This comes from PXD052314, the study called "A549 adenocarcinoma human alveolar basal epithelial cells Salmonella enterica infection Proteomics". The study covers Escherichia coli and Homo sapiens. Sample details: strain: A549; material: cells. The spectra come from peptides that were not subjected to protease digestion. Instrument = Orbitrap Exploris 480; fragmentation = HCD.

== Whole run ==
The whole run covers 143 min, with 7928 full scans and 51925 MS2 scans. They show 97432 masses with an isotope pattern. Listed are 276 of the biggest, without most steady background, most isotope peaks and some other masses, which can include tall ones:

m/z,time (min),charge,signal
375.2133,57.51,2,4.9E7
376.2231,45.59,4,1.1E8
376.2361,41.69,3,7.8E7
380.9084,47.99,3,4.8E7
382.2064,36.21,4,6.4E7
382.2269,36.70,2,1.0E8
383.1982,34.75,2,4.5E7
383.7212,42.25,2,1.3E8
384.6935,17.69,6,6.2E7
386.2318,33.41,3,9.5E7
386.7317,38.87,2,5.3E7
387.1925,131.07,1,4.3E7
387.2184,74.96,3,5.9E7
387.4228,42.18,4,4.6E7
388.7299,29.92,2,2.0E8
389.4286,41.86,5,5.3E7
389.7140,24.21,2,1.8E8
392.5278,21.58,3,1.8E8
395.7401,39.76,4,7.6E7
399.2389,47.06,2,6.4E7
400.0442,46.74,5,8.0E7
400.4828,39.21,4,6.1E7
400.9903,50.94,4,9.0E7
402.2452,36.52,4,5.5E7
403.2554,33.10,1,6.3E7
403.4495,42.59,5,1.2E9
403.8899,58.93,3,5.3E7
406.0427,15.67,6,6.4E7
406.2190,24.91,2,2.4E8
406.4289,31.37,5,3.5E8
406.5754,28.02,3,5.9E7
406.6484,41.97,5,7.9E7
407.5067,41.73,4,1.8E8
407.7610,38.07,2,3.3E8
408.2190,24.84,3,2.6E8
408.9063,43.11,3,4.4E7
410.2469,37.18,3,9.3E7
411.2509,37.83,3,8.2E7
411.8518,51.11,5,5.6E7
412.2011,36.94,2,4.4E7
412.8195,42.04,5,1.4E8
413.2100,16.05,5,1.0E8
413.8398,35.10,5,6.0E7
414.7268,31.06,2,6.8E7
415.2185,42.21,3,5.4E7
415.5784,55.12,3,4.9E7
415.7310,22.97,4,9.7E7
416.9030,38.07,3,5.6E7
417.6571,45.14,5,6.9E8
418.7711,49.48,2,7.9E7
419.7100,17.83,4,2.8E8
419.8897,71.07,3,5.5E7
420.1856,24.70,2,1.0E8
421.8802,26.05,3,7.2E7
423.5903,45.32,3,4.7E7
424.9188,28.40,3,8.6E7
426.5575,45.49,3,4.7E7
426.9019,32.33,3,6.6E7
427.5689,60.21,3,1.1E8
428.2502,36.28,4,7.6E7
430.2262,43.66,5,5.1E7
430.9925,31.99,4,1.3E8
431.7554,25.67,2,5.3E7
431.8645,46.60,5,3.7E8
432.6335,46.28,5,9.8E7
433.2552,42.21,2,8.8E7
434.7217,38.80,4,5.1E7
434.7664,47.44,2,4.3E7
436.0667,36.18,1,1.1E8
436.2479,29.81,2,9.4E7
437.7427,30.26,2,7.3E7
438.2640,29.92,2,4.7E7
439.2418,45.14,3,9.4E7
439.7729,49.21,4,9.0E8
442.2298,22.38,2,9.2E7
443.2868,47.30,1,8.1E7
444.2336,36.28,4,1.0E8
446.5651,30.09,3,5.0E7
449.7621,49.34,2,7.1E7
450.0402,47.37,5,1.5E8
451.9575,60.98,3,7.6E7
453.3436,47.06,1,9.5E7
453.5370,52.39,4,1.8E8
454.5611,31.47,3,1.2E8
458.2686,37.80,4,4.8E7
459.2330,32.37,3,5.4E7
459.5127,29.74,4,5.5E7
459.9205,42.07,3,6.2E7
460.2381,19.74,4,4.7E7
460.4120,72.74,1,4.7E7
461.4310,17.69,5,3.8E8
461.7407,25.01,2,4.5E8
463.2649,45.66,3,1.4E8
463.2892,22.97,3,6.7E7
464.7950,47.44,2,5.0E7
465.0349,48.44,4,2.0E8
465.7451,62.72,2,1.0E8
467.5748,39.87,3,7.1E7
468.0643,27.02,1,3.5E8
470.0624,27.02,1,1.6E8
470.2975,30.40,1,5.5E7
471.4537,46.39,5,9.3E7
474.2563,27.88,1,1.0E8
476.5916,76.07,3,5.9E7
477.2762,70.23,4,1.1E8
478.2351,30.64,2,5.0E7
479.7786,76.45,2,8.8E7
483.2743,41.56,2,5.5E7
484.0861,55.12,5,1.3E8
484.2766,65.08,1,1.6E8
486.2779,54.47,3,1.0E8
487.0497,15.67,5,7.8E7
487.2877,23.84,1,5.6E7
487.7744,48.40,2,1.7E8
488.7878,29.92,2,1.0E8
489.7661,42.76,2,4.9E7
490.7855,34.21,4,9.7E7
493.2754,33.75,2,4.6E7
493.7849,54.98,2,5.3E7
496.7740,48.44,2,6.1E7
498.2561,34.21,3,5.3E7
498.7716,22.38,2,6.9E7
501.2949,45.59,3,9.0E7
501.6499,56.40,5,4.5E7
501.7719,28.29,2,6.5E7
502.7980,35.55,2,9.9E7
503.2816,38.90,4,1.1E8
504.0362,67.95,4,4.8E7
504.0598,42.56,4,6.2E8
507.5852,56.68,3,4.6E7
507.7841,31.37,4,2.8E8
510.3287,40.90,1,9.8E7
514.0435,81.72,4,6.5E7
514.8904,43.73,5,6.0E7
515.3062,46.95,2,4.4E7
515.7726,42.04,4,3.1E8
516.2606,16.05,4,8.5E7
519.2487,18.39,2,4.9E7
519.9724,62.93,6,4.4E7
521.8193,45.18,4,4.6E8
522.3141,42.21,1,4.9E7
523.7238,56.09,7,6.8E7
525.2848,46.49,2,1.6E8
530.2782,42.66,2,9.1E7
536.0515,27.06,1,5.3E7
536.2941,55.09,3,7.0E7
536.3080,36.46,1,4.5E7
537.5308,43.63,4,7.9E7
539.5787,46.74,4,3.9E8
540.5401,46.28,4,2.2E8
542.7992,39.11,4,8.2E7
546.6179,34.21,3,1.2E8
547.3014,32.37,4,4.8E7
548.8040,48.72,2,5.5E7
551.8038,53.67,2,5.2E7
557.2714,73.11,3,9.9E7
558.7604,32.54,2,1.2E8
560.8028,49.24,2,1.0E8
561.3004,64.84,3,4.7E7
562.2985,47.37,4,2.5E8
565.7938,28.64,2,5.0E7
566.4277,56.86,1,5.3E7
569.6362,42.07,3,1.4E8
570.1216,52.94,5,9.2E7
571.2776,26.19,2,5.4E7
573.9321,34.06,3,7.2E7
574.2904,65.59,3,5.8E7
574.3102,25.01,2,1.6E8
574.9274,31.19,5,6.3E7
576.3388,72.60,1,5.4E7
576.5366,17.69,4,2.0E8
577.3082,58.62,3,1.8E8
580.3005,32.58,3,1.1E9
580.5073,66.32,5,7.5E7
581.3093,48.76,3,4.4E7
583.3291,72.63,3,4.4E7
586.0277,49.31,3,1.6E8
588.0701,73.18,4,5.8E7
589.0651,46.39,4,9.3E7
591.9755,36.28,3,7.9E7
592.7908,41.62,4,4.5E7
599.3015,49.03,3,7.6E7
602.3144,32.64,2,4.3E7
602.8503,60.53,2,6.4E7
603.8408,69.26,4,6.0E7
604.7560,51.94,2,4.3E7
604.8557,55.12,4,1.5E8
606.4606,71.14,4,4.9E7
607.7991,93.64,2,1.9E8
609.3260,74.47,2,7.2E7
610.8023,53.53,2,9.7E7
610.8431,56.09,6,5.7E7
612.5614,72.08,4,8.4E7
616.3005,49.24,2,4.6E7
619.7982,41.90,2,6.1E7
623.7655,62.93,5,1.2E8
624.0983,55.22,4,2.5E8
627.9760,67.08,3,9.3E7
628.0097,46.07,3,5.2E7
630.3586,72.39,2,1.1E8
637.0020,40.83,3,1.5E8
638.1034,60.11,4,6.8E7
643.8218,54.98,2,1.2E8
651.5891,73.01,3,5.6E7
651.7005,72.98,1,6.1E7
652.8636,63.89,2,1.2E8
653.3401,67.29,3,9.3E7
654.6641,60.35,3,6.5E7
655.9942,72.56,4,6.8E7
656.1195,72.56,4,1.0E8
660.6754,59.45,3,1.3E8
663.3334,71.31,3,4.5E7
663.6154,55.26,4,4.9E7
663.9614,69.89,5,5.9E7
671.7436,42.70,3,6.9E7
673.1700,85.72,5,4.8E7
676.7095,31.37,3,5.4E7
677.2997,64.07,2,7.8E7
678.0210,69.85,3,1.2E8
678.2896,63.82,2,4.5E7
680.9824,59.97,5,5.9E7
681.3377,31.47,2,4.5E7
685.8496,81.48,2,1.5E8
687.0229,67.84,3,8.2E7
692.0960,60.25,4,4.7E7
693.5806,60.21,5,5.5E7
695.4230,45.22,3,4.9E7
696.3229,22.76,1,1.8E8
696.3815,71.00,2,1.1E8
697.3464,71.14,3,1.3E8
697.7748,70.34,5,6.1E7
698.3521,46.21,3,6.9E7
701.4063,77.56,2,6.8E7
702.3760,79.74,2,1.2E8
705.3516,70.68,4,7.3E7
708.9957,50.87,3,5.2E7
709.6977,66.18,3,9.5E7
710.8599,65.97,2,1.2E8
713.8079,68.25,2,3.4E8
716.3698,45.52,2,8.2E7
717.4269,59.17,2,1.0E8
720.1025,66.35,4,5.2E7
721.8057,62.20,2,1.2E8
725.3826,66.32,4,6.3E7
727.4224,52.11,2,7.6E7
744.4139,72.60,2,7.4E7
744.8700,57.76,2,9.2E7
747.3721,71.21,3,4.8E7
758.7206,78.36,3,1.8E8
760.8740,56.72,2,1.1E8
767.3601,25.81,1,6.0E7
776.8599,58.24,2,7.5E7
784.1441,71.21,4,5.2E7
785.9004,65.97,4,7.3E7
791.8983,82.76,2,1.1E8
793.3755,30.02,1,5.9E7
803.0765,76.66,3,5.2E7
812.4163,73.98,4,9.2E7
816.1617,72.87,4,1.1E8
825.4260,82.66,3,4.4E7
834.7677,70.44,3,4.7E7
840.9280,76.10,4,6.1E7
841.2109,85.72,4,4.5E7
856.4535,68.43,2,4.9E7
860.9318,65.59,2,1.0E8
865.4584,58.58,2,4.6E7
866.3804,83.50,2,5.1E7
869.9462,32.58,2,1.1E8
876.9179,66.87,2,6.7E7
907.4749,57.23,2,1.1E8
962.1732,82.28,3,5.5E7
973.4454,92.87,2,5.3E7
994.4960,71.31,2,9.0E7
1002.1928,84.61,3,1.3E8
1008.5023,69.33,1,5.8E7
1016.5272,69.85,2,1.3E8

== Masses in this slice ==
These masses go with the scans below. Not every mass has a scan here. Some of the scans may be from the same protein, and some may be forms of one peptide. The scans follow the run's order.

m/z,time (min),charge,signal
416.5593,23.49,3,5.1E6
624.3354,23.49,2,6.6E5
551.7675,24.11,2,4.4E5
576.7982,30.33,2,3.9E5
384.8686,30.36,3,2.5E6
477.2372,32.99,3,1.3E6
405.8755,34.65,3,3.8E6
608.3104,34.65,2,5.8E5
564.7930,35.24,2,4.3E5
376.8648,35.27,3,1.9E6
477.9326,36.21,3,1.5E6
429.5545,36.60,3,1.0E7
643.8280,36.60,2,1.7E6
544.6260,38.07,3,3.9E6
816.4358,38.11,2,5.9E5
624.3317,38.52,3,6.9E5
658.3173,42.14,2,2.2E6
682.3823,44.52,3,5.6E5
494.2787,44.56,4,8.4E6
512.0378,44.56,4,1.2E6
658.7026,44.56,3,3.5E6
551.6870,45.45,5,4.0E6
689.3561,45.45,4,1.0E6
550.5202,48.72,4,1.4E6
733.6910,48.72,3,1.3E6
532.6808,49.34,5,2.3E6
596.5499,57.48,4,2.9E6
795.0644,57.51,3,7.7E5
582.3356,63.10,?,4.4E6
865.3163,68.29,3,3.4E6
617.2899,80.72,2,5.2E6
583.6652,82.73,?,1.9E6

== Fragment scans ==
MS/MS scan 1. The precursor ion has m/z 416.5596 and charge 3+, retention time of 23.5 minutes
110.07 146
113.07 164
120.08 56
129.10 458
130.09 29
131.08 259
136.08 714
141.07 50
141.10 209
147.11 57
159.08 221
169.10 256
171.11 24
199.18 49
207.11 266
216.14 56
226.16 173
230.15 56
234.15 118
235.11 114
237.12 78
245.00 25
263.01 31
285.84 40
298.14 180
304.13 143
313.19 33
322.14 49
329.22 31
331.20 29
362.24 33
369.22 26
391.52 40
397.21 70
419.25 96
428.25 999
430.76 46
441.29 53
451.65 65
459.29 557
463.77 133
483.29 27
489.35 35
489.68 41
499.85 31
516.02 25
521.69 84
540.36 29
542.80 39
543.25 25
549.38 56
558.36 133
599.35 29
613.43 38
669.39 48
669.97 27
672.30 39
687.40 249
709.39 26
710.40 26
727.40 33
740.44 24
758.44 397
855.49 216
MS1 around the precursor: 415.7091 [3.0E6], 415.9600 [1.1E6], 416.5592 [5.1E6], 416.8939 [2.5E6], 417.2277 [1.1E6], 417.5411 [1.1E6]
Peak annotations:
| m/z | ion |
|---|---|
| 147.11 | y1 |
| 234.15 | y2 |
| 362.24 | y3 |
| 459.29 | y4 |
| 230.15 | y4++ |
| 558.36 | y5 |
| 687.40 | y6 |
| 758.44 | y7 |
| 855.49 | y8 |
| 428.25 | y8++ |
| 463.77 | y9++ |
| 159.08 | b2 |
| 322.14 | b3 |
| 129.10 | y1-H2O |
| 130.09 | y1-NH3 |
| 216.14 | y2-H2O |
| 441.29 | y4-H2O |
| 540.36 | y5-H2O |
| 669.39 | y6-H2O |
| 740.44 | y7-H2O |
| 419.25 | y8-H2O++ |
| 141.07 | b2-H2O |
| 304.13 | b3-H2O |
| 672.30 | b7-H2O |
| 131.08 | a2 |
| 141.10 | internal-AP-CO |
| 169.10 | internal-AP |
| 207.11 | internal-YA-CO |
| 226.16 | internal-PK |
| 235.11 | internal-YA |
| 298.14 | internal-PAE |
| 313.19 | internal-PKS |
| 397.21 | internal-PAEV |
| 136.08 | imm(Y) |
Peptide: GTYAPAEVPKSK
Assignment confidence: secure, 99%
Other possibilities: none in contention
Protein: Aldo-keto reductase family 1 member C1 (AKR1C1, Q04828) (or a close relative)

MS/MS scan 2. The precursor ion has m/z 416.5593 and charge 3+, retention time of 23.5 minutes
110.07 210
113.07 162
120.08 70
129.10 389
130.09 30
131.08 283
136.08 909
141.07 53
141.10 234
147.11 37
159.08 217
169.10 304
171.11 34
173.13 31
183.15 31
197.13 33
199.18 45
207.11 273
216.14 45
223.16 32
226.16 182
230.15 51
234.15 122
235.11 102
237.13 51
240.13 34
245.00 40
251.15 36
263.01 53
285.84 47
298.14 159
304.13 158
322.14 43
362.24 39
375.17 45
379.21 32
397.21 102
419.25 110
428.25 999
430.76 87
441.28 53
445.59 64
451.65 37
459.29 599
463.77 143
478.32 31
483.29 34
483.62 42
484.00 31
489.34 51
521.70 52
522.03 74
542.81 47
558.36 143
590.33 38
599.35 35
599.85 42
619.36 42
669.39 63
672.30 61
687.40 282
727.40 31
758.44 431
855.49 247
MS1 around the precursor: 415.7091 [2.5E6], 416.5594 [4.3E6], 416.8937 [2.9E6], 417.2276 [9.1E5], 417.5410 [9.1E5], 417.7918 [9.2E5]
The same precursor as scan 1 and at about the same time. Recurring here: that scan's y4, y4++, y5, y6, y7, y8, y8++ and y9++.
Peak annotations:
| m/z | ion |
|---|---|
| 147.11 | y1 |
| 234.15 | y2 |
| 362.24 | y3 |
| 459.29 | y4 |
| 230.15 | y4++ |
| 558.36 | y5 |
| 687.40 | y6 |
| 758.44 | y7 |
| 855.49 | y8 |
| 428.25 | y8++ |
| 463.77 | y9++ |
| 159.08 | b2 |
| 322.14 | b3 |
| 129.10 | y1-H2O |
| 130.09 | y1-NH3 |
| 216.14 | y2-H2O |
| 441.28 | y4-H2O |
| 669.39 | y6-H2O |
| 419.25 | y8-H2O++ |
| 141.07 | b2-H2O |
| 304.13 | b3-H2O |
| 375.17 | b4-H2O |
| 672.30 | b7-H2O |
| 131.08 | a2 |
| 141.10 | internal-AP-CO |
| 169.10 | internal-AP |
| 197.13 | internal-VP |
| 207.11 | internal-YA-CO |
| 226.16 | internal-PK |
| 235.11 | internal-YA |
| 240.13 | internal-APA |
| 298.14 | internal-PAE |
| 397.21 | internal-PAEV |
| 136.08 | imm(Y) |
Peptide: GTYAPAEVPKSK
Assignment confidence: secure, 99%
Other possibilities: none in contention
Protein: Aldo-keto reductase family 1 member C1 (AKR1C1, Q04828) (or a close relative)

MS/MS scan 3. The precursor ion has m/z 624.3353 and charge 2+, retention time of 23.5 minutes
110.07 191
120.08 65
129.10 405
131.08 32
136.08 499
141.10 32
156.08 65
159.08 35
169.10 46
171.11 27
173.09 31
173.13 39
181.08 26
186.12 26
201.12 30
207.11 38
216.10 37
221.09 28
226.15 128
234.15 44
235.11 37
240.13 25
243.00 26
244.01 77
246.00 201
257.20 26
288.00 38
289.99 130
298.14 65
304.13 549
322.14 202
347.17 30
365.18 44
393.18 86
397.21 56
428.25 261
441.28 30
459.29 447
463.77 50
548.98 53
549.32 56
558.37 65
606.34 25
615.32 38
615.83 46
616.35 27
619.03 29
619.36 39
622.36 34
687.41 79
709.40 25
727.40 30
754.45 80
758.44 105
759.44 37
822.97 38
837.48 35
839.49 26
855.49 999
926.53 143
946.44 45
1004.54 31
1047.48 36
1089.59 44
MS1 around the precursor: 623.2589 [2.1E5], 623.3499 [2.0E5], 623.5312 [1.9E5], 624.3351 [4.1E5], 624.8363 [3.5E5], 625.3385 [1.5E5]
Same neutral mass as scan 2, in a different charge state and at about the same time. Recurring here: that scan's y2, y4, y5, y6, y7, y8, y8++ and y9++.
Peak annotations:
| m/z | ion |
|---|---|
| 234.15 | y2 |
| 459.29 | y4 |
| 558.37 | y5 |
| 687.41 | y6 |
| 758.44 | y7 |
| 855.49 | y8 |
| 428.25 | y8++ |
| 926.53 | y9 |
| 463.77 | y9++ |
| 1089.59 | y10 |
| 159.08 | b2 |
| 322.14 | b3 |
| 393.18 | b4 |
| 129.10 | y1-H2O |
| 441.28 | y4-H2O |
| 837.48 | y8-H2O |
| 304.13 | b3-H2O |
| 131.08 | a2 |
| 365.18 | a4 |
| 141.10 | internal-AP-CO |
| 169.10 | internal-AP |
| 207.11 | internal-YA-CO |
| 226.15 | internal-PK |
| 235.11 | internal-YA |
| 240.13 | internal-APA |
| 298.14 | internal-PAE |
| 397.21 | internal-PAEV |
| 622.36 | internal-PAEVPK |
| 136.08 | imm(Y) |
Peptide: GTYAPAEVPKSK
Assignment confidence: secure, 99%
Other possibilities: none in contention
Protein: Aldo-keto reductase family 1 member C1 (AKR1C1, Q04828) (or a close relative)

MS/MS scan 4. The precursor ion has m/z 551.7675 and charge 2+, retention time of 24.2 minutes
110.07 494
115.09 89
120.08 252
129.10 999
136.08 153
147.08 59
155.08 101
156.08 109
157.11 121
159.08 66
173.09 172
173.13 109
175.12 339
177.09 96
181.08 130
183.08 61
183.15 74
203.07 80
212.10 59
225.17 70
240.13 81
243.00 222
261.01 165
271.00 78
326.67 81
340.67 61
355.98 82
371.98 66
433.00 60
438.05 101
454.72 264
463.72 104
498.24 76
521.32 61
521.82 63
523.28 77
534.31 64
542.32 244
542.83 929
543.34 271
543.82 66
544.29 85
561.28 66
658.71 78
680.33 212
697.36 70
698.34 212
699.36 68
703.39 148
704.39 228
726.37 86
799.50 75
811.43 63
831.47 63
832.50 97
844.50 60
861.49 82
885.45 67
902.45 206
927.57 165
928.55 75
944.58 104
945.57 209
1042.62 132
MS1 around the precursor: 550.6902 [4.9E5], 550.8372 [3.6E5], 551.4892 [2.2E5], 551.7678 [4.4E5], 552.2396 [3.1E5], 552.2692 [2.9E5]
Peak annotations:
| m/z | ion |
|---|---|
| 177.09 | y2 |
| 902.45 | y8 |
| 561.28 | b5 |
| 698.34 | b6 |
| 811.43 | b7 |
| 463.72 | b8++ |
| 159.08 | y2-H2O |
| 183.08 | b2-H2O |
| 680.33 | b6-H2O |
| 340.67 | b6-H2O++ |
| 454.72 | b8-H2O++ |
| 498.24 | b9-H2O++ |
| 173.09 | a2 |
| 110.07 | imm(H) |
| 120.08 | imm(F) |
Peptide: EAGFRHIDSA
Assignment confidence: secure, 99%
Other possibilities: none in contention
Protein: Aldo-keto reductase family 1 member C1 (AKR1C1, Q04828) (or a close relative)

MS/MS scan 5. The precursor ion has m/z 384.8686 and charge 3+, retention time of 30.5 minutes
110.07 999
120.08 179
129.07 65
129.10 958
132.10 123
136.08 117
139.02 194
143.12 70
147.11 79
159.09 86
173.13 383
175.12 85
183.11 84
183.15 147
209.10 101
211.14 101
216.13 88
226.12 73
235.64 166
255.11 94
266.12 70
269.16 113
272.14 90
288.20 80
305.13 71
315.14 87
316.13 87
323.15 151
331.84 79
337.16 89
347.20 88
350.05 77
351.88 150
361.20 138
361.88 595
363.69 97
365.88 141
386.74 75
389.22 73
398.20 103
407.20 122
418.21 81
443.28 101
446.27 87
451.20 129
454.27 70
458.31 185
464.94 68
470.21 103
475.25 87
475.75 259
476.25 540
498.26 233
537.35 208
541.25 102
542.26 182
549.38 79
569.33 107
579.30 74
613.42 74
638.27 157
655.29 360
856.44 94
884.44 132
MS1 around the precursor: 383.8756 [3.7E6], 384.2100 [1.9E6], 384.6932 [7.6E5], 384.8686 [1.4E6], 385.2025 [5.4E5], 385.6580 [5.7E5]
Peak annotations:
| m/z | ion |
|---|---|
| 132.10 | y1 |
| 269.16 | y2 |
| 542.26 | y5 |
| 361.20 | b3 |
| 498.26 | b4 |
| 363.69 | b6++ |
| 407.20 | b7++ |
| 884.44 | b8 |
| 398.20 | b7-H2O++ |
| 856.44 | a8 |
| 110.07 | imm(H) |
| 120.08 | imm(F) |
Peptide: GFRHIDSAHL
Assignment confidence: secure, 99%
Other possibilities: none in contention
Protein: Aldo-keto reductase family 1 member C1 (AKR1C1, Q04828) (or a close relative)

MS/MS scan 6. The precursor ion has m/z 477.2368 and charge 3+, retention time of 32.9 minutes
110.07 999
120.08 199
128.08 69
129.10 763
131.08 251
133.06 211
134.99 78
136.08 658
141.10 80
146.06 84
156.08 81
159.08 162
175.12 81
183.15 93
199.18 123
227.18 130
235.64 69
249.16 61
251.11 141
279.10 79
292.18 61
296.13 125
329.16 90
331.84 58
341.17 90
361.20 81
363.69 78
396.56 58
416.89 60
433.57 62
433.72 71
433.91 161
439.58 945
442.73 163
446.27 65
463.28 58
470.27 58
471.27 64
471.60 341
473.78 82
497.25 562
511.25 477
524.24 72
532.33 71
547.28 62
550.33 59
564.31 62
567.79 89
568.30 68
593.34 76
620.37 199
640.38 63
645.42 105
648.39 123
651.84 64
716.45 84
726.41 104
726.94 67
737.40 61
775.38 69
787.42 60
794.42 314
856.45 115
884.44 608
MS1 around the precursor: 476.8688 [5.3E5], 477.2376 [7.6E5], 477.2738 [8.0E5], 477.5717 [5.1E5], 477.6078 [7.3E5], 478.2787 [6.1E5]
Against scan 5, the neutral mass is about 277.10 Da heavier. Shared peaks include scan 5's b3, b6++ and b8.
Peak annotations:
| m/z | ion |
|---|---|
| 133.06 | y1 |
| 296.13 | y2 |
| 361.20 | b3 |
| 363.69 | b6++ |
| 884.44 | b8 |
| 511.25 | b9++ |
| 567.79 | b10++ |
| 279.10 | y2-NH3 |
| 433.72 | b8-H2O++ |
| 856.45 | a8 |
| 110.07 | imm(H) |
| 120.08 | imm(F) |
| 136.08 | imm(Y) |
Peptide: GFRHIDSAHLYN
Assignment confidence: secure, 99%
Other possibilities: none in contention
Protein: Aldo-keto reductase family 1 member C1 (AKR1C1, Q04828) (or a close relative)

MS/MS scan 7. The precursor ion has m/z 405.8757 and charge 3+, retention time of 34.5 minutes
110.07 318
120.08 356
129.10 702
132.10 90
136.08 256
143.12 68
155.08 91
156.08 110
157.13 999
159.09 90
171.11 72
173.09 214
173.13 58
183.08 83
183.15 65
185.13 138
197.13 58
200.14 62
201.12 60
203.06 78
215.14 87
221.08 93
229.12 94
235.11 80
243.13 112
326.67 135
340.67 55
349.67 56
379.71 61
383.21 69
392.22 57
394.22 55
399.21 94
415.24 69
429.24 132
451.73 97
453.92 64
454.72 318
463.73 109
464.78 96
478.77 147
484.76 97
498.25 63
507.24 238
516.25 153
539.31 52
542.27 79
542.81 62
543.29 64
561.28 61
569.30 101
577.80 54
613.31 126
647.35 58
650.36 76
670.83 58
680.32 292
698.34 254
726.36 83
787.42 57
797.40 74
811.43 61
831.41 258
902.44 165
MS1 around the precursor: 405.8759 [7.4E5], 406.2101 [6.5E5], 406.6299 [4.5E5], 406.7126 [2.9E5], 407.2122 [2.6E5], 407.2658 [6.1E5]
Peak annotations:
| m/z | ion |
|---|---|
| 221.08 | y2 |
| 831.41 | y7 |
| 902.44 | y8 |
| 451.73 | y8++ |
| 516.25 | y9++ |
| 185.13 | b2 |
| 203.06 | y2-H2O |
| 507.24 | y9-H2O++ |
| 157.13 | a2 |
| 110.07 | imm(H) |
| 120.08 | imm(F) |
Peptide: AIEAGFRHIDS
Assignment confidence: probable, 90%
Other possibilities: none in contention
Protein: Aldo-keto reductase family 1 member C1 (AKR1C1, Q04828) (or a close relative)

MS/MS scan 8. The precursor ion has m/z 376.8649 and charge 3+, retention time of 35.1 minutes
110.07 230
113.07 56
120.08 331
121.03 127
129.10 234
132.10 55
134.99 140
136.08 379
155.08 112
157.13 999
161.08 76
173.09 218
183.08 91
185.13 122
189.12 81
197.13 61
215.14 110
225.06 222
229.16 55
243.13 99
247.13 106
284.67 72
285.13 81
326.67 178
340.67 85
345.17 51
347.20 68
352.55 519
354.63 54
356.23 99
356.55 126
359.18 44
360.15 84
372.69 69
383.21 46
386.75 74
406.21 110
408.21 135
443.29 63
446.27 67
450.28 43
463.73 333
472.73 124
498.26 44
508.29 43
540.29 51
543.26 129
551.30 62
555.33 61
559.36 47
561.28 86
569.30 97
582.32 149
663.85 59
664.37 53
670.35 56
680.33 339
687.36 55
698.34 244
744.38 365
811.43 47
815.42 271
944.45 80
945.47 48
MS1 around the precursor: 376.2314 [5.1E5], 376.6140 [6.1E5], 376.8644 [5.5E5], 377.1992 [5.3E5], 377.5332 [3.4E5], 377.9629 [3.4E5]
Relative to scan 7, the neutral mass is about 87.03 Da lighter. Shared peaks include scan 7's b2. Shifted by that mass, divided by the ion's charge: that scan's y7 to 744.38 (y6 here), y8 to 815.42 (y7 here), y8++ to 408.21 (y7++ here), y9++ to 472.73 (y8++ here).
Peak annotations:
| m/z | ion |
|---|---|
| 247.13 | y2 |
| 540.29 | y4 |
| 687.36 | y5 |
| 744.38 | y6 |
| 372.69 | y6++ |
| 815.42 | y7 |
| 408.21 | y7++ |
| 944.45 | y8 |
| 472.73 | y8++ |
| 185.13 | b2 |
| 463.73 | y8-H2O++ |
| 157.13 | a2 |
| 498.26 | internal-GFRH |
| 110.07 | imm(H) |
| 120.08 | imm(F) |
Peptide: AIEAGFRHID
Assignment confidence: secure, 99%
Other possibilities: none in contention
Protein: Aldo-keto reductase family 1 member C1 (AKR1C1, Q04828) (or a close relative)

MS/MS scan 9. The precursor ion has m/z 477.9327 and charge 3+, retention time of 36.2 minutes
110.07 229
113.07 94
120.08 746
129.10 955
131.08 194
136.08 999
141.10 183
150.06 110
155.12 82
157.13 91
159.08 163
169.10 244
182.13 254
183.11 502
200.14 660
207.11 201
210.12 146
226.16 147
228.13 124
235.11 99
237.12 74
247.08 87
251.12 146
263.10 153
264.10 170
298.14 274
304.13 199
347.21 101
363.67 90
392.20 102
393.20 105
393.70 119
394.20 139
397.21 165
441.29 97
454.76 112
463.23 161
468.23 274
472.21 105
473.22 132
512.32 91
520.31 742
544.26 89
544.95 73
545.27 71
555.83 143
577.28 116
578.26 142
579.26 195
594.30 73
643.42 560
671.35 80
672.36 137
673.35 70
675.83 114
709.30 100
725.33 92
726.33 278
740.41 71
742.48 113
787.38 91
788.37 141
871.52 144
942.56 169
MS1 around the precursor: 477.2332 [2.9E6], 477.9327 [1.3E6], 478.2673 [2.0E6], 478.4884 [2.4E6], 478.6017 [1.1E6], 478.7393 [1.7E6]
Compared with scan 1, the neutral mass is about 184.12 Da heavier. Recurring here: that scan's b2. Moved by the same mass, divided by the ion's charge: that scan's y4 to 643.42 (y6 here), y5 to 742.48 (y7 here), y6 to 871.52 (y8 here), y7 to 942.56 (y9 here), y8++ to 520.31 (y10++ here).
Peak annotations:
| m/z | ion |
|---|---|
| 643.42 | y6 |
| 742.48 | y7 |
| 871.52 | y8 |
| 942.56 | y9 |
| 520.31 | y10++ |
| 555.83 | y11++ |
| 159.08 | b2 |
| 304.13 | b3-H2O |
| 472.21 | b5-H2O |
| 131.08 | a2 |
| 298.14 | internal-PAE |
| 397.21 | internal-PAEV |
| 512.32 | internal-PKSKA |
| 136.08 | imm(Y) |
Peptide: GTYAPAEVPKSKAL
Assignment confidence: secure, 99%
Other possibilities: none in contention
Protein: Aldo-keto reductase family 1 member C1 (AKR1C1, Q04828) (or a close relative)

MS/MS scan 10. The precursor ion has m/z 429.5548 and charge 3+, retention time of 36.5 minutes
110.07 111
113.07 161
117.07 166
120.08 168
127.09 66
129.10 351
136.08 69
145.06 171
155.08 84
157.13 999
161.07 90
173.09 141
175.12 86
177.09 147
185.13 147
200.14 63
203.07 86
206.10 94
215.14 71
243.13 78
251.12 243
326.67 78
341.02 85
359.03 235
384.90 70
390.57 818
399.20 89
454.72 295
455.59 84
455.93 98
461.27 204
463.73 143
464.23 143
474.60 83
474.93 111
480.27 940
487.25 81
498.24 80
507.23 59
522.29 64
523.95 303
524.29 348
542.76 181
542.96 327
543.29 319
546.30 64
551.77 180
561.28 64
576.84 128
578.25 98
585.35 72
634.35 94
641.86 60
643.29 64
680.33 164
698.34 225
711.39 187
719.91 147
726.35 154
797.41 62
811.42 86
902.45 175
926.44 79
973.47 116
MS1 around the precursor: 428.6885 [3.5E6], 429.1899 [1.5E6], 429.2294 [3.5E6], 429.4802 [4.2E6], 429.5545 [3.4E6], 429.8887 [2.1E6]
Compared with scan 7, the neutral mass is about 71.04 Da heavier. Recurring here: scan 7's b2. Shifted by that mass, divided by the ion's charge: scan 7's y7 to 902.45 (y8 here), y8 to 973.47 (y9 here), y8++ to 487.25 (y9++ here), y9++ to 551.77 (y10++ here).
Peak annotations:
| m/z | ion |
|---|---|
| 177.09 | y2 |
| 902.45 | y8 |
| 973.47 | y9 |
| 487.25 | y9++ |
| 551.77 | y10++ |
| 185.13 | b2 |
| 542.76 | y10-H2O++ |
| 157.13 | a2 |
| 110.07 | imm(H) |
| 120.08 | imm(F) |
Peptide: AIEAGFRHIDSA
Assignment confidence: probable, 90%
Other possibilities: none in contention
Protein: Aldo-keto reductase family 1 member C1 (AKR1C1, Q04828) (or a close relative)

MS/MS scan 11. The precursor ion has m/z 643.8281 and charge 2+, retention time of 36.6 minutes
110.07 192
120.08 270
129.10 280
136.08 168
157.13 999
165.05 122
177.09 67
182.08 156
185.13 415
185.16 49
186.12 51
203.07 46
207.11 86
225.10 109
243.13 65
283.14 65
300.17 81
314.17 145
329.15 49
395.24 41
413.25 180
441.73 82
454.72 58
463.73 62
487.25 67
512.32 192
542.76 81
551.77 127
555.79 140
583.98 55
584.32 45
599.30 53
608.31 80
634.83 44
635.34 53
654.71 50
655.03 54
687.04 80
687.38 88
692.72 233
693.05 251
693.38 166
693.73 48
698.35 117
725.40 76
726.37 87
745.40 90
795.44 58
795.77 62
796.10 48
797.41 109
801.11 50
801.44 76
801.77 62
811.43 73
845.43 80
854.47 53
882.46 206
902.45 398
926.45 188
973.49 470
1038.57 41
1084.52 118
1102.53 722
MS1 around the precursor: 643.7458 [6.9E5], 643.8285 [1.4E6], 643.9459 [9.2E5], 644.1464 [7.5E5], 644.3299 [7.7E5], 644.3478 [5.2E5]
The same neutral mass as scan 10, in a different charge state and at about the same time. Recurring here: scan 10's b2, y2, y8, y9, y9++ and y10++.
Peak annotations:
| m/z | ion |
|---|---|
| 177.09 | y2 |
| 845.43 | y7 |
| 902.45 | y8 |
| 973.49 | y9 |
| 487.25 | y9++ |
| 1102.53 | y10 |
| 551.77 | y10++ |
| 608.31 | y11++ |
| 185.13 | b2 |
| 314.17 | b3 |
| 745.40 | b7 |
| 882.46 | b8 |
| 441.73 | b8++ |
| 555.79 | b10++ |
| 599.30 | b11++ |
| 1084.52 | y10-H2O |
| 542.76 | y10-H2O++ |
| 157.13 | a2 |
| 854.47 | a8 |
| 203.07 | internal-DS |
| 243.13 | internal-IE |
| 110.07 | imm(H) |
| 120.08 | imm(F) |
Peptide: AIEAGFRHIDSA
Assignment confidence: secure, 99%
Other possibilities: none in contention
Protein: Aldo-keto reductase family 1 member C1 (AKR1C1, Q04828) (or a close relative)

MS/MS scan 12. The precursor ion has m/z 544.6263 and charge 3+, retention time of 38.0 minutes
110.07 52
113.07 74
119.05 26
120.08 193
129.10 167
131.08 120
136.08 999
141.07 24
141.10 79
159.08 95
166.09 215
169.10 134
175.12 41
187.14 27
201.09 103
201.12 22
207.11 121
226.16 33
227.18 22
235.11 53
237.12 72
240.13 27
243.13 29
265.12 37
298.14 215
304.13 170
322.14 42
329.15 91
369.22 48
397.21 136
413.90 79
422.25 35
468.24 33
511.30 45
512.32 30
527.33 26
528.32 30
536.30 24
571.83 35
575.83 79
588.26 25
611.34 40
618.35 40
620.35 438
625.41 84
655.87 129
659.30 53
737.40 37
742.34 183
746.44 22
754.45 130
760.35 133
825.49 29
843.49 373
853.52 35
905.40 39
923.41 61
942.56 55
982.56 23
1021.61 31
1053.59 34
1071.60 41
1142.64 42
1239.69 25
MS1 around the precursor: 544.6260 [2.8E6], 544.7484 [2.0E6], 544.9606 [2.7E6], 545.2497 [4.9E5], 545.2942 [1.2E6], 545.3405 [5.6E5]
Against scan 9, this peptide measures about 200.08 Da heavier. Recurring here: scan 9's b2. Moved by the same mass, divided by the ion's charge: scan 9's y6 to 843.49 (y8 here), y7 to 942.56 (y9 here), y8 to 1071.60 (y10 here), y9 to 1142.64 (y11 here), y10++ to 620.35 (y12++ here).
Peak annotations:
| m/z | ion |
|---|---|
| 618.35 | y6 |
| 746.44 | y7 |
| 843.49 | y8 |
| 422.25 | y8++ |
| 942.56 | y9 |
| 1071.60 | y10 |
| 536.30 | y10++ |
| 1142.64 | y11 |
| 571.83 | y11++ |
| 1239.69 | y12 |
| 620.35 | y12++ |
| 655.87 | y13++ |
| 737.40 | y14++ |
| 159.08 | b2 |
| 322.14 | b3 |
| 201.09 | y2-H2O |
| 825.49 | y8-H2O |
| 1053.59 | y10-H2O |
| 611.34 | y12-H2O++ |
| 141.07 | b2-H2O |
| 304.13 | b3-H2O |
| 131.08 | a2 |
| 141.10 | internal-AP-CO |
| 169.10 | internal-AP |
| 207.11 | internal-YA-CO |
| 226.16 | internal-PK |
| 235.11 | internal-YA |
| 237.12 | internal-TY-CO |
| 240.13 | internal-APA |
| 243.13 | internal-LE |
| 265.12 | internal-TY |
| 298.14 | internal-PAE |
| 397.21 | internal-PAEV |
| 512.32 | internal-PKSKA |
| 625.41 | internal-PKSKAL |
| 136.08 | imm(Y) |
Peptide: GTYAPAEVPKSKALEA
Assignment confidence: secure, 99%
Other possibilities: none in contention
Protein: Aldo-keto reductase family 1 member C1 (AKR1C1, Q04828) (or a close relative)

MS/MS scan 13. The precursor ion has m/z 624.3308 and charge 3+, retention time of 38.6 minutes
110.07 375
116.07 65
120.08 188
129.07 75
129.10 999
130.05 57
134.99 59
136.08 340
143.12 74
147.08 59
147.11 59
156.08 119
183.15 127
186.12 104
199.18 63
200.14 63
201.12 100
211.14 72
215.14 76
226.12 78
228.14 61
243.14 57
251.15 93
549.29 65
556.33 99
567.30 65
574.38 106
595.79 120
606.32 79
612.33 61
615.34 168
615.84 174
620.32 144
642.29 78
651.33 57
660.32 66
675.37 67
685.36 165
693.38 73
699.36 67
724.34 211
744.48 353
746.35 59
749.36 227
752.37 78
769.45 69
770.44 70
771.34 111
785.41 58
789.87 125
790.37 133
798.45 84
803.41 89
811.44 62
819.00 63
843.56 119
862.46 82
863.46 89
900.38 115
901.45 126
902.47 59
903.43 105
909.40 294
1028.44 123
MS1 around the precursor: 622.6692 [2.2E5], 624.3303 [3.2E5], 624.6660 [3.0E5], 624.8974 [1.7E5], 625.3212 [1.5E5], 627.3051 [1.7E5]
Peak annotations:
| m/z | ion |
|---|---|
| 147.11 | y1 |
| 574.38 | y5 |
| 744.48 | y7 |
| 843.56 | y8 |
| 615.34 | y11++ |
| 251.15 | b2 |
| 642.29 | b5 |
| 771.34 | b6 |
| 900.38 | b7 |
| 1028.44 | b8 |
| 129.10 | y1-H2O |
| 110.07 | imm(H) |
| 136.08 | imm(Y) |
| 615.84 | y11++ iso1 |
Peptide: HLYNNEEQVGLAIRSK
Assignment confidence: secure, 99%
Other possibilities: none in contention
Protein: Aldo-keto reductase family 1 member C1 (AKR1C1, Q04828) (or a close relative)

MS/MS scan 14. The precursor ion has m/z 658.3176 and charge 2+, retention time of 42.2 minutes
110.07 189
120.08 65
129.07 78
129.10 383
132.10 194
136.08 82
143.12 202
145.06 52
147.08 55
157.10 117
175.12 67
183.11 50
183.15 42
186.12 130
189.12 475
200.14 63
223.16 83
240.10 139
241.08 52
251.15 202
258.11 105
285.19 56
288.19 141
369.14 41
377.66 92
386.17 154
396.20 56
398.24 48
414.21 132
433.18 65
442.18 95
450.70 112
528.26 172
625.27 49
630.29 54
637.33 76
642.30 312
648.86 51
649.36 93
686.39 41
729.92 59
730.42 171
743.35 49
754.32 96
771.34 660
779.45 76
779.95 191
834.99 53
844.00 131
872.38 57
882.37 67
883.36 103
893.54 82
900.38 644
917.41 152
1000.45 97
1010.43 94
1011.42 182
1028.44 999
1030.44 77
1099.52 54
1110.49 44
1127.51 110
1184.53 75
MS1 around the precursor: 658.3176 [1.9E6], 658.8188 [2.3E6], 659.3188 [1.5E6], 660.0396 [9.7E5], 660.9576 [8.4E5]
Relative to scan 13, this peptide measures about 555.35 Da lighter. Recurring here: scan 13's b2, b5, b6, b7 and b8. Shifted by that mass: that scan's y7 to 189.12 (y2 here).
Peak annotations:
| m/z | ion |
|---|---|
| 132.10 | y1 |
| 189.12 | y2 |
| 288.19 | y3 |
| 251.15 | b2 |
| 414.21 | b3 |
| 528.26 | b4 |
| 642.30 | b5 |
| 771.34 | b6 |
| 386.17 | b6++ |
| 900.38 | b7 |
| 450.70 | b7++ |
| 1028.44 | b8 |
| 1127.51 | b9 |
| 1184.53 | b10 |
| 398.24 | y4-H2O |
| 396.20 | b3-H2O |
| 625.27 | b5-NH3 |
| 754.32 | b6-NH3 |
| 377.66 | b6-NH3++ |
| 882.37 | b7-H2O |
| 883.36 | b7-NH3 |
| 442.18 | b7-NH3++ |
| 1010.43 | b8-H2O |
| 1011.42 | b8-NH3 |
| 1110.49 | b9-NH3 |
| 223.16 | a2 |
| 743.35 | a6 |
| 1000.45 | a8 |
| 1099.52 | a9 |
| 129.10 | internal-VG-CO |
| 157.10 | internal-VG |
| 240.10 | internal-EQ-H2O |
| 258.11 | internal-EQ |
| 110.07 | imm(H) |
| 136.08 | imm(Y) |
Peptide: HLYNNEEQVGL
Assignment confidence: secure, 99%
Other possibilities: none in contention
Protein: Aldo-keto reductase family 1 member C1 (AKR1C1, Q04828) (or a close relative)

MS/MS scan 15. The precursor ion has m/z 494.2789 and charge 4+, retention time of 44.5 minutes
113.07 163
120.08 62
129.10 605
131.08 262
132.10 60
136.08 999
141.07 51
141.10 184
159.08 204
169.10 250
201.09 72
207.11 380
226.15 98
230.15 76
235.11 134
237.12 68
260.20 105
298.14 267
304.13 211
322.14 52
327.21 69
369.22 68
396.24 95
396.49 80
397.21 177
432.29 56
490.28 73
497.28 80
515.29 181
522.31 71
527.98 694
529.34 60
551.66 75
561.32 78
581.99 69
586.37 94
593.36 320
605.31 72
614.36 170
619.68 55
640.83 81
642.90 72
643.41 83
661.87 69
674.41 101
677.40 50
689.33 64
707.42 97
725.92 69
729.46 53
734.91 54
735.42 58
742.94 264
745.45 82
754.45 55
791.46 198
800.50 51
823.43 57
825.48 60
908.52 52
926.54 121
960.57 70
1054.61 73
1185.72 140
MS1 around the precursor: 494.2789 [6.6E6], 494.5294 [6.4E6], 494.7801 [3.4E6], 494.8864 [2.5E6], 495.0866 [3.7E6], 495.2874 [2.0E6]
Compared with scan 12, this peptide measures about 342.23 Da heavier. Shared peaks include scan 12's b2 and b3. Moved by the same mass, divided by the ion's charge: that scan's y6 to 960.57 (y9 here), y8 to 1185.72 (y11 here), y8++ to 593.36 (y11++ here), y10++ to 707.42 (y13++ here), y11++ to 742.94 (y14++ here).
Peak annotations:
| m/z | ion |
|---|---|
| 132.10 | y1 |
| 260.20 | y2 |
| 432.29 | y4 |
| 561.32 | y5 |
| 674.41 | y6 |
| 960.57 | y9 |
| 1185.72 | y11 |
| 593.36 | y11++ |
| 642.90 | y12++ |
| 707.42 | y13++ |
| 742.94 | y14++ |
| 791.46 | y15++ |
| 527.98 | y15+++ |
| 551.66 | y16+++ |
| 908.52 | y17++ |
| 159.08 | b2 |
| 322.14 | b3 |
| 141.07 | b2-H2O |
| 304.13 | b3-H2O |
| 131.08 | a2 |
| 141.10 | internal-AP-CO |
| 169.10 | internal-AP |
| 201.09 | internal-AE |
| 207.11 | internal-YA-CO |
| 226.15 | internal-PK |
| 230.15 | internal-TK |
| 235.11 | internal-YA |
| 298.14 | internal-PAE |
| 397.21 | internal-PAEV |
| 136.08 | imm(Y) |
| 643.41 | y12++ iso1 |
Peptide: GTYAPAEVPKSKALEATKL
Assignment confidence: secure, 99%
Other possibilities: none in contention
Protein: Aldo-keto reductase family 1 member C1 (AKR1C1, Q04828)

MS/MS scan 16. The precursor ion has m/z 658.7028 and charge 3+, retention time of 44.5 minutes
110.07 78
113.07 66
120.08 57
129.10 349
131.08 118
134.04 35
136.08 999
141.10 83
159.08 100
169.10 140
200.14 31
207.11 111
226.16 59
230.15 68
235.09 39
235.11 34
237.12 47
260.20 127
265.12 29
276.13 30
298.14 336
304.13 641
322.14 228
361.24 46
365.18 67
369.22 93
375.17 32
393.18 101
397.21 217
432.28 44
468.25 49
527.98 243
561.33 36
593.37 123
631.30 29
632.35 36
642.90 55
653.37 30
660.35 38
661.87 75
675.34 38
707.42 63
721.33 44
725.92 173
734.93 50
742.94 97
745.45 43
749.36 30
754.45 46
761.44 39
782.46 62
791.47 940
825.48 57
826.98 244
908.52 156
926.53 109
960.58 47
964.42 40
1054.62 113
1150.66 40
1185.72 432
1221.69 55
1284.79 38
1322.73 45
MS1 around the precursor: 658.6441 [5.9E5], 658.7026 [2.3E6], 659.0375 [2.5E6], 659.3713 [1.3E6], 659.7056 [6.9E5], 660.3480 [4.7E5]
The same neutral mass as scan 15, at another charge and at about the same time. The peaks in common include that scan's y9, y11, y11++, y12++, y13++, y14++, y15++ and y17++.
Peak annotations:
| m/z | ion |
|---|---|
| 260.20 | y2 |
| 361.24 | y3 |
| 432.28 | y4 |
| 561.33 | y5 |
| 745.45 | y7 |
| 960.58 | y9 |
| 1185.72 | y11 |
| 593.37 | y11++ |
| 1284.79 | y12 |
| 642.90 | y12++ |
| 707.42 | y13++ |
| 742.94 | y14++ |
| 791.47 | y15++ |
| 826.98 | y16++ |
| 908.52 | y17++ |
| 159.08 | b2 |
| 322.14 | b3 |
| 393.18 | b4 |
| 782.46 | y15-H2O++ |
| 304.13 | b3-H2O |
| 375.17 | b4-H2O |
| 131.08 | a2 |
| 365.18 | a4 |
| 141.10 | internal-AP-CO |
| 169.10 | internal-AP |
| 200.14 | internal-KA |
| 207.11 | internal-YA-CO |
| 226.16 | internal-PK |
| 230.15 | internal-TK |
| 235.11 | internal-YA |
| 237.12 | internal-TY-CO |
| 265.12 | internal-TY |
| 298.14 | internal-PAE |
| 397.21 | internal-PAEV |
| 136.08 | imm(Y) |
Peptide: GTYAPAEVPKSKALEATKL
Assignment confidence: secure, 99%
Other possibilities: none in contention
Protein: Aldo-keto reductase family 1 member C1 (AKR1C1, Q04828)

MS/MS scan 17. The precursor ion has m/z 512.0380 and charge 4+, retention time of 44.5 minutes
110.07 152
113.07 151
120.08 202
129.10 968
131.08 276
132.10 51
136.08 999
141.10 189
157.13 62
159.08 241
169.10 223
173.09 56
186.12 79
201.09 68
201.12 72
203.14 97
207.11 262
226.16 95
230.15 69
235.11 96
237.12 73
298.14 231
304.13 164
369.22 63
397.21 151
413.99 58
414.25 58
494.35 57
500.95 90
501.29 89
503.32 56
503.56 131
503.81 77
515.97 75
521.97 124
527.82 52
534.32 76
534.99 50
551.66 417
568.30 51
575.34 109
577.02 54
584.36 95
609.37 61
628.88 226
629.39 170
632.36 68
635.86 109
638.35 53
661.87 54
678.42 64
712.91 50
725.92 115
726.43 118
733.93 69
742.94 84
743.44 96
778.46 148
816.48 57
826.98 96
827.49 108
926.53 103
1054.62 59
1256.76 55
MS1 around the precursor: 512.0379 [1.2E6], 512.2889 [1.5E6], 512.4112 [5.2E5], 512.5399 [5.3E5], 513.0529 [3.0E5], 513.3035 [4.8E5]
Relative to scan 16, this peptide measures about 71.04 Da heavier. Recurring here: that scan's b2. Moved by the same mass, divided by the ion's charge: that scan's y4 to 503.32 (y5 here), y5 to 632.36 (y6 here), y7 to 816.48 (y8 here), y11 to 1256.76 (y12 here), y11++ to 628.88 (y12++ here).
Peak annotations:
| m/z | ion |
|---|---|
| 203.14 | y2 |
| 503.32 | y5 |
| 632.36 | y6 |
| 816.48 | y8 |
| 1256.76 | y12 |
| 628.88 | y12++ |
| 678.42 | y13++ |
| 742.94 | y14++ |
| 778.46 | y15++ |
| 826.98 | y16++ |
| 551.66 | y16+++ |
| 575.34 | y17+++ |
| 159.08 | b2 |
| 733.93 | y14-H2O++ |
| 304.13 | b3-H2O |
| 131.08 | a2 |
| 298.14 | internal-PAE |
| 397.21 | internal-PAEV |
| 136.08 | imm(Y) |
| 743.44 | y14++ iso1 |
| 827.49 | y16++ iso1 |
Peptide: GTYAPAEVPKSKALEATKLA
Assignment confidence: secure, 99%
Other possibilities: none in contention
Protein: Aldo-keto reductase family 1 member C1 (AKR1C1, Q04828)

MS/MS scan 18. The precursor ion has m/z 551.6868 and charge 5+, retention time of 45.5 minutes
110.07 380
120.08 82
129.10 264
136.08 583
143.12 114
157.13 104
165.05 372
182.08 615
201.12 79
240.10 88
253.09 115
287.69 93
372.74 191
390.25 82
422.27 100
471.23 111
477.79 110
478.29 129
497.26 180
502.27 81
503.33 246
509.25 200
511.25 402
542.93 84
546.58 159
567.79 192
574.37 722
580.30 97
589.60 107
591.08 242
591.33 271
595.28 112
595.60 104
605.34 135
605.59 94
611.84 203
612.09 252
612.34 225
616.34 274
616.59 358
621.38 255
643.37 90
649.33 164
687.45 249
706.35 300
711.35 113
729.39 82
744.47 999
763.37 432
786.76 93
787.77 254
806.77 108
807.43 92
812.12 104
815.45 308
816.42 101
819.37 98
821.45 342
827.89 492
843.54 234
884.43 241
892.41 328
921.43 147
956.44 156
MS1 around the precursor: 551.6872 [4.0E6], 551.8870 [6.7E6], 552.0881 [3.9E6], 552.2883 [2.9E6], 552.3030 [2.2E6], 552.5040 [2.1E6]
Relative to scan 13, this peptide measures about 883.43 Da heavier. Recurring here: scan 13's y5, y7 and y8.
Peak annotations:
| m/z | ion |
|---|---|
| 390.25 | y3 |
| 503.33 | y4 |
| 574.37 | y5 |
| 287.69 | y5++ |
| 687.45 | y6 |
| 744.47 | y7 |
| 372.74 | y7++ |
| 843.54 | y8 |
| 422.27 | y8++ |
| 729.39 | y13++ |
| 511.25 | b9++ |
| 567.79 | b10++ |
| 649.33 | b11++ |
| 706.35 | b12++ |
| 471.23 | b12+++ |
| 763.37 | b13++ |
| 509.25 | b13+++ |
| 827.89 | b14++ |
| 892.41 | b15++ |
| 595.28 | b15+++ |
| 956.44 | b16++ |
| 129.10 | y1-H2O |
| 477.79 | y9-NH3++ |
| 819.37 | b14-NH3++ |
| 110.07 | imm(H) |
| 120.08 | imm(F) |
| 136.08 | imm(Y) |
Peptide: GFRHIDSAHLYNNEEQVGLAIRSK
Assignment confidence: secure, 99%
Other possibilities: none in contention
Protein: Aldo-keto reductase family 1 member C1 (AKR1C1, Q04828) (or a close relative)

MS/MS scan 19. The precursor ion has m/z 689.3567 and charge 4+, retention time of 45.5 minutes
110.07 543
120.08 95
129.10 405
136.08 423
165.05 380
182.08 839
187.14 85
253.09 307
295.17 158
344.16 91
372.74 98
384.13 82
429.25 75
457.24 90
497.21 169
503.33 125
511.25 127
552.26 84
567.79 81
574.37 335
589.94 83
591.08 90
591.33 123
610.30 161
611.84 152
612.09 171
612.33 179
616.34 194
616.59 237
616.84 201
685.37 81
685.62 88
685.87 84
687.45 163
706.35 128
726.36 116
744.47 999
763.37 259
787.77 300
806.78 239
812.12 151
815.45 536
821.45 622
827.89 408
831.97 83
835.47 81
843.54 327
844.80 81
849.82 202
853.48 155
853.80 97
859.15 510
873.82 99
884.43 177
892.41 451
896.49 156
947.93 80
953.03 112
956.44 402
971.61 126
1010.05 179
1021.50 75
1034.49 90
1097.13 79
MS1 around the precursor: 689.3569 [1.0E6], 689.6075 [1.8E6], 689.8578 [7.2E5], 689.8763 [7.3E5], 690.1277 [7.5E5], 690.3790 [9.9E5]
The same neutral mass as scan 18, in a different charge state and at about the same time. Recurring here: that scan's b15++, b16++, y4, y5, y6, y7, y7++ and y8.
Peak annotations:
| m/z | ion |
|---|---|
| 503.33 | y4 |
| 574.37 | y5 |
| 687.45 | y6 |
| 744.47 | y7 |
| 372.74 | y7++ |
| 843.54 | y8 |
| 971.61 | y9 |
| 726.36 | b6 |
| 1021.50 | b9 |
| 511.25 | b9++ |
| 567.79 | b10++ |
| 706.35 | b12++ |
| 763.37 | b13++ |
| 827.89 | b14++ |
| 552.26 | b14+++ |
| 892.41 | b15++ |
| 956.44 | b16++ |
| 1034.49 | b18++ |
| 129.10 | y1-H2O |
| 947.93 | b16-NH3++ |
| 110.07 | imm(H) |
| 120.08 | imm(F) |
| 136.08 | imm(Y) |
Peptide: GFRHIDSAHLYNNEEQVGLAIRSK
Assignment confidence: secure, 99%
Other possibilities: none in contention
Protein: Aldo-keto reductase family 1 member C1 (AKR1C1, Q04828) (or a close relative)

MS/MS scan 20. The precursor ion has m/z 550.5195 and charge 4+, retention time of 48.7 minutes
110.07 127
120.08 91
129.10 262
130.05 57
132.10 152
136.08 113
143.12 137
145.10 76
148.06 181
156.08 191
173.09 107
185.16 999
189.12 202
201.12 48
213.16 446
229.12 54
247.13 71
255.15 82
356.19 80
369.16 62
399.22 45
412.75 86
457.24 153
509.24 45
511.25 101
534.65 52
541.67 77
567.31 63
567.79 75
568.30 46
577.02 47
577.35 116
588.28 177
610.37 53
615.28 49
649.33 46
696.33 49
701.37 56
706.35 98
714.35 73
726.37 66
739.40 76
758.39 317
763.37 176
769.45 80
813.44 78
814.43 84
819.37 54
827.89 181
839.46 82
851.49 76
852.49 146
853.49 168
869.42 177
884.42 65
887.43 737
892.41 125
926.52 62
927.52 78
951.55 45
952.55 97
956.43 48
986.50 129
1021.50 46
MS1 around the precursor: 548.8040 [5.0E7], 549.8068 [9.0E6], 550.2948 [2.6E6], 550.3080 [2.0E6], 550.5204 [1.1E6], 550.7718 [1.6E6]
Against scan 18, this peptide measures about 555.35 Da lighter. The peaks in common include scan 18's b10++, b11++, b12++, b13++, b13+++, b14++, b15++ and b16++. Moved by the same mass: scan 18's y6 to 132.10 (y1 here), y7 to 189.12 (y2 here).
Peak annotations:
| m/z | ion |
|---|---|
| 132.10 | y1 |
| 189.12 | y2 |
| 726.37 | b6 |
| 1021.50 | b9 |
| 511.25 | b9++ |
| 567.79 | b10++ |
| 649.33 | b11++ |
| 706.35 | b12++ |
| 763.37 | b13++ |
| 509.24 | b13+++ |
| 827.89 | b14++ |
| 892.41 | b15++ |
| 956.43 | b16++ |
| 399.22 | y4-NH3 |
| 884.42 | y8-H2O |
| 819.37 | b14-NH3++ |
| 110.07 | imm(H) |
| 120.08 | imm(F) |
| 136.08 | imm(Y) |
Peptide: GFRHIDSAHLYNNEEQVGL
Assignment confidence: secure, 99%
Other possibilities: none in contention
Protein: Aldo-keto reductase family 1 member C1 (AKR1C1, Q04828) (or a close relative)

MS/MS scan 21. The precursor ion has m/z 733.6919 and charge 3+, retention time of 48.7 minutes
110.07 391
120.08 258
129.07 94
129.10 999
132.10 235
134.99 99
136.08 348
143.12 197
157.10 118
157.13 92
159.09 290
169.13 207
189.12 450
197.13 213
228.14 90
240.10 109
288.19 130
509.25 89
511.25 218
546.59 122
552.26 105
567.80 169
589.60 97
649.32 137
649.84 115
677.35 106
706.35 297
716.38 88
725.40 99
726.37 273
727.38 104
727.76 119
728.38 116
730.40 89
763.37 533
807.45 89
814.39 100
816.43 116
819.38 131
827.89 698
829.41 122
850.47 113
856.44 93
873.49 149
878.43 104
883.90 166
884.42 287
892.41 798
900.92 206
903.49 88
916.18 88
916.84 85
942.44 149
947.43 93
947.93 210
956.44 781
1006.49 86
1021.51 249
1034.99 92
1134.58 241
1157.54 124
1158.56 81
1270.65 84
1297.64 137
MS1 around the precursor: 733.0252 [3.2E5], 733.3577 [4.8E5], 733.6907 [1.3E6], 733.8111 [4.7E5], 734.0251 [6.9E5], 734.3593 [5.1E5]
Same neutral mass as scan 20, at another charge and at about the same time. Recurring here: scan 20's b11++, b12++, b13++, b14++, b15++, b16++, y1 and y2.
Peak annotations:
| m/z | ion |
|---|---|
| 132.10 | y1 |
| 189.12 | y2 |
| 288.19 | y3 |
| 726.37 | b6 |
| 1021.51 | b9 |
| 511.25 | b9++ |
| 1134.58 | b10 |
| 567.80 | b10++ |
| 1297.64 | b11 |
| 649.32 | b11++ |
| 706.35 | b12++ |
| 763.37 | b13++ |
| 827.89 | b14++ |
| 892.41 | b15++ |
| 956.44 | b16++ |
| 819.38 | b14-NH3++ |
| 883.90 | b15-NH3++ |
| 947.43 | b16-H2O++ |
| 947.93 | b16-NH3++ |
| 129.10 | internal-VG-CO |
| 157.10 | internal-VG |
| 228.14 | internal-QV |
| 110.07 | imm(H) |
| 120.08 | imm(F) |
| 136.08 | imm(Y) |
Peptide: GFRHIDSAHLYNNEEQVGL
Assignment confidence: secure, 99%
Other possibilities: none in contention
Protein: Aldo-keto reductase family 1 member C1 (AKR1C1, Q04828) (or a close relative)

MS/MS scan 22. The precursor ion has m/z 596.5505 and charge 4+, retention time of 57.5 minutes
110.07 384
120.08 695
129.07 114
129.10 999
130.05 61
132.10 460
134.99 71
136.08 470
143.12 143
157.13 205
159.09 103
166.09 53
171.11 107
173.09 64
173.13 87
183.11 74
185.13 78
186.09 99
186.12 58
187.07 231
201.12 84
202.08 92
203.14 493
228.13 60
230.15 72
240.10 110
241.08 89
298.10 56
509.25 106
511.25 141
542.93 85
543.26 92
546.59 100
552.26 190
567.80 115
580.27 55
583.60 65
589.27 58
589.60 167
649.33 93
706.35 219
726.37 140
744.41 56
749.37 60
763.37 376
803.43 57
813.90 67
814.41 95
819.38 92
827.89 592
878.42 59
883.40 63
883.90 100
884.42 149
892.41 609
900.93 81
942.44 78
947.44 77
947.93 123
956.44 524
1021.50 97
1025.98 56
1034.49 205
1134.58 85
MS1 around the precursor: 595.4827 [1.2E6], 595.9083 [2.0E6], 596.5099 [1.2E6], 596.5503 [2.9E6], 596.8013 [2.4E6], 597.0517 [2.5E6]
Compared with scan 21, this peptide measures about 184.12 Da heavier. The peaks in common include scan 21's b10++, b11++, b12++, b13++, b14++, b15++, b16++ and y1.
Peak annotations:
| m/z | ion |
|---|---|
| 132.10 | y1 |
| 203.14 | y2 |
| 726.37 | b6 |
| 1021.50 | b9 |
| 511.25 | b9++ |
| 1134.58 | b10 |
| 567.80 | b10++ |
| 649.33 | b11++ |
| 706.35 | b12++ |
| 763.37 | b13++ |
| 509.25 | b13+++ |
| 827.89 | b14++ |
| 552.26 | b14+++ |
| 892.41 | b15++ |
| 956.44 | b16++ |
| 1034.49 | b18++ |
| 185.13 | y2-H2O |
| 878.42 | y16-NH3++ |
| 819.38 | b14-NH3++ |
| 883.40 | b15-H2O++ |
| 883.90 | b15-NH3++ |
| 947.44 | b16-H2O++ |
| 947.93 | b16-NH3++ |
| 1025.98 | b18-NH3++ |
| 143.12 | internal-GL-CO |
| 171.11 | internal-GL |
| 228.13 | internal-QV |
| 110.07 | imm(H) |
| 120.08 | imm(F) |
| 136.08 | imm(Y) |
Peptide: GFRHIDSAHLYNNEEQVGLAI
Assignment confidence: secure, 99%
Other possibilities: none in contention
Protein: Aldo-keto reductase family 1 member C1 (AKR1C1, Q04828) (or a close relative)

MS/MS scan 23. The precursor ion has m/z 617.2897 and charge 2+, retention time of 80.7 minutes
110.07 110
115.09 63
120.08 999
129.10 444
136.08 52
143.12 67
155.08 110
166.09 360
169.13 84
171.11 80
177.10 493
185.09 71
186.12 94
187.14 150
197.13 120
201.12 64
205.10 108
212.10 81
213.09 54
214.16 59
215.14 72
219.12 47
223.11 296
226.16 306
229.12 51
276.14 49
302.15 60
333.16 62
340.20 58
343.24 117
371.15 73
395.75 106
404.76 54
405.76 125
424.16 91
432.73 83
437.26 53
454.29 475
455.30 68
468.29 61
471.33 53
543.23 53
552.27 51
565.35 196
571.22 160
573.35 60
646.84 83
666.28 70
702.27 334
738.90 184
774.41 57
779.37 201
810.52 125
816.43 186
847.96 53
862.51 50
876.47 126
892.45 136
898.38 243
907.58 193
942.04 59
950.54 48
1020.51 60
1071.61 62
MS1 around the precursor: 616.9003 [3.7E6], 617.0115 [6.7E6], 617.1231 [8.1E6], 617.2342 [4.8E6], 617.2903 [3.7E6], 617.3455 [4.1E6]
Peak annotations:
| m/z | ion |
|---|---|
| 166.09 | y1 |
| 223.11 | y2 |
| 424.16 | b4 |
| 571.22 | b5 |
| 702.27 | b6 |
| 898.38 | b8 |
| 205.10 | y2-H2O |
| 543.23 | a5 |
| 110.07 | imm(H) |
| 120.08 | imm(F) |
Peptide: NDGHFMPVLGF
Assignment confidence: secure, 99%
Other possibilities: none in contention
Protein: Aldo-keto reductase family 1 member C1 (AKR1C1, Q04828) (or a close relative)

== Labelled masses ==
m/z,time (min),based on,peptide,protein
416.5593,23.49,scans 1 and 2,GTYAPAEVPKSK,AKR1C1 (or a close relative)
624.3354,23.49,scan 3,GTYAPAEVPKSK,AKR1C1 (or a close relative)
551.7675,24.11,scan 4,EAGFRHIDSA,AKR1C1 (or a close relative)
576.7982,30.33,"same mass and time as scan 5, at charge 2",GFRHIDSAHL,AKR1C1 (or a close relative)
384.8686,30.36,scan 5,GFRHIDSAHL,AKR1C1 (or a close relative)
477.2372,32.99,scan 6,GFRHIDSAHLYN,AKR1C1 (or a close relative)
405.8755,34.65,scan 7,AIEAGFRHIDS,AKR1C1 (or a close relative)
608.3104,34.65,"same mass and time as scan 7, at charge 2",AIEAGFRHIDS,AKR1C1 (or a close relative)
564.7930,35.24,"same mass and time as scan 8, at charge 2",AIEAGFRHID,AKR1C1 (or a close relative)
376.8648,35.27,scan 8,AIEAGFRHID,AKR1C1 (or a close relative)
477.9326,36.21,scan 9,GTYAPAEVPKSKAL,AKR1C1 (or a close relative)
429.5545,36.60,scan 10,AIEAGFRHIDSA,AKR1C1 (or a close relative)
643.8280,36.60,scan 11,AIEAGFRHIDSA,AKR1C1 (or a close relative)
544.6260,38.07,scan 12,GTYAPAEVPKSKALEA,AKR1C1 (or a close relative)
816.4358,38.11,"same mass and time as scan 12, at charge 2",GTYAPAEVPKSKALEA,AKR1C1 (or a close relative)
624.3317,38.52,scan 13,HLYNNEEQVGLAIRSK,AKR1C1 (or a close relative)
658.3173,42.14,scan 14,HLYNNEEQVGL,AKR1C1 (or a close relative)
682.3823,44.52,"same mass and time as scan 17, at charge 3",GTYAPAEVPKSKALEATKLA,AKR1C1
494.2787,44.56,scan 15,GTYAPAEVPKSKALEATKL,AKR1C1
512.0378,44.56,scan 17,GTYAPAEVPKSKALEATKLA,AKR1C1
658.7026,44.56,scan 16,GTYAPAEVPKSKALEATKL,AKR1C1
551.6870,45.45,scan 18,GFRHIDSAHLYNNEEQVGLAIRSK,AKR1C1 (or a close relative)
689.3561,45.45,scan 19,GFRHIDSAHLYNNEEQVGLAIRSK,AKR1C1 (or a close relative)
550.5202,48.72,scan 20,GFRHIDSAHLYNNEEQVGL,AKR1C1 (or a close relative)
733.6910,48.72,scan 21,GFRHIDSAHLYNNEEQVGL,AKR1C1 (or a close relative)
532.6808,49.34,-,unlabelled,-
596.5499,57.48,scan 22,GFRHIDSAHLYNNEEQVGLAI,AKR1C1 (or a close relative)
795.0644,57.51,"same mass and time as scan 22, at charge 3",GFRHIDSAHLYNNEEQVGLAI,AKR1C1 (or a close relative)
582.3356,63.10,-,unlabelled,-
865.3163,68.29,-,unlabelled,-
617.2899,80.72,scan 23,NDGHFMPVLGF,AKR1C1 (or a close relative)
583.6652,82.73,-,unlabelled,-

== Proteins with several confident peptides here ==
- Scans 1, 2, 3, 4, 5, 6, 7, 8, 9, 10, 11, 12, 13, 14, 15, 16, 17, 18, 19, 20, 21, 22 and 23: 17 peptides of Aldo-keto reductase family 1 member C1 (AKR1C1, Q04828). These scans cover residues 11-68 of its 323 residues. 15 of the peptides could also come from a close relative.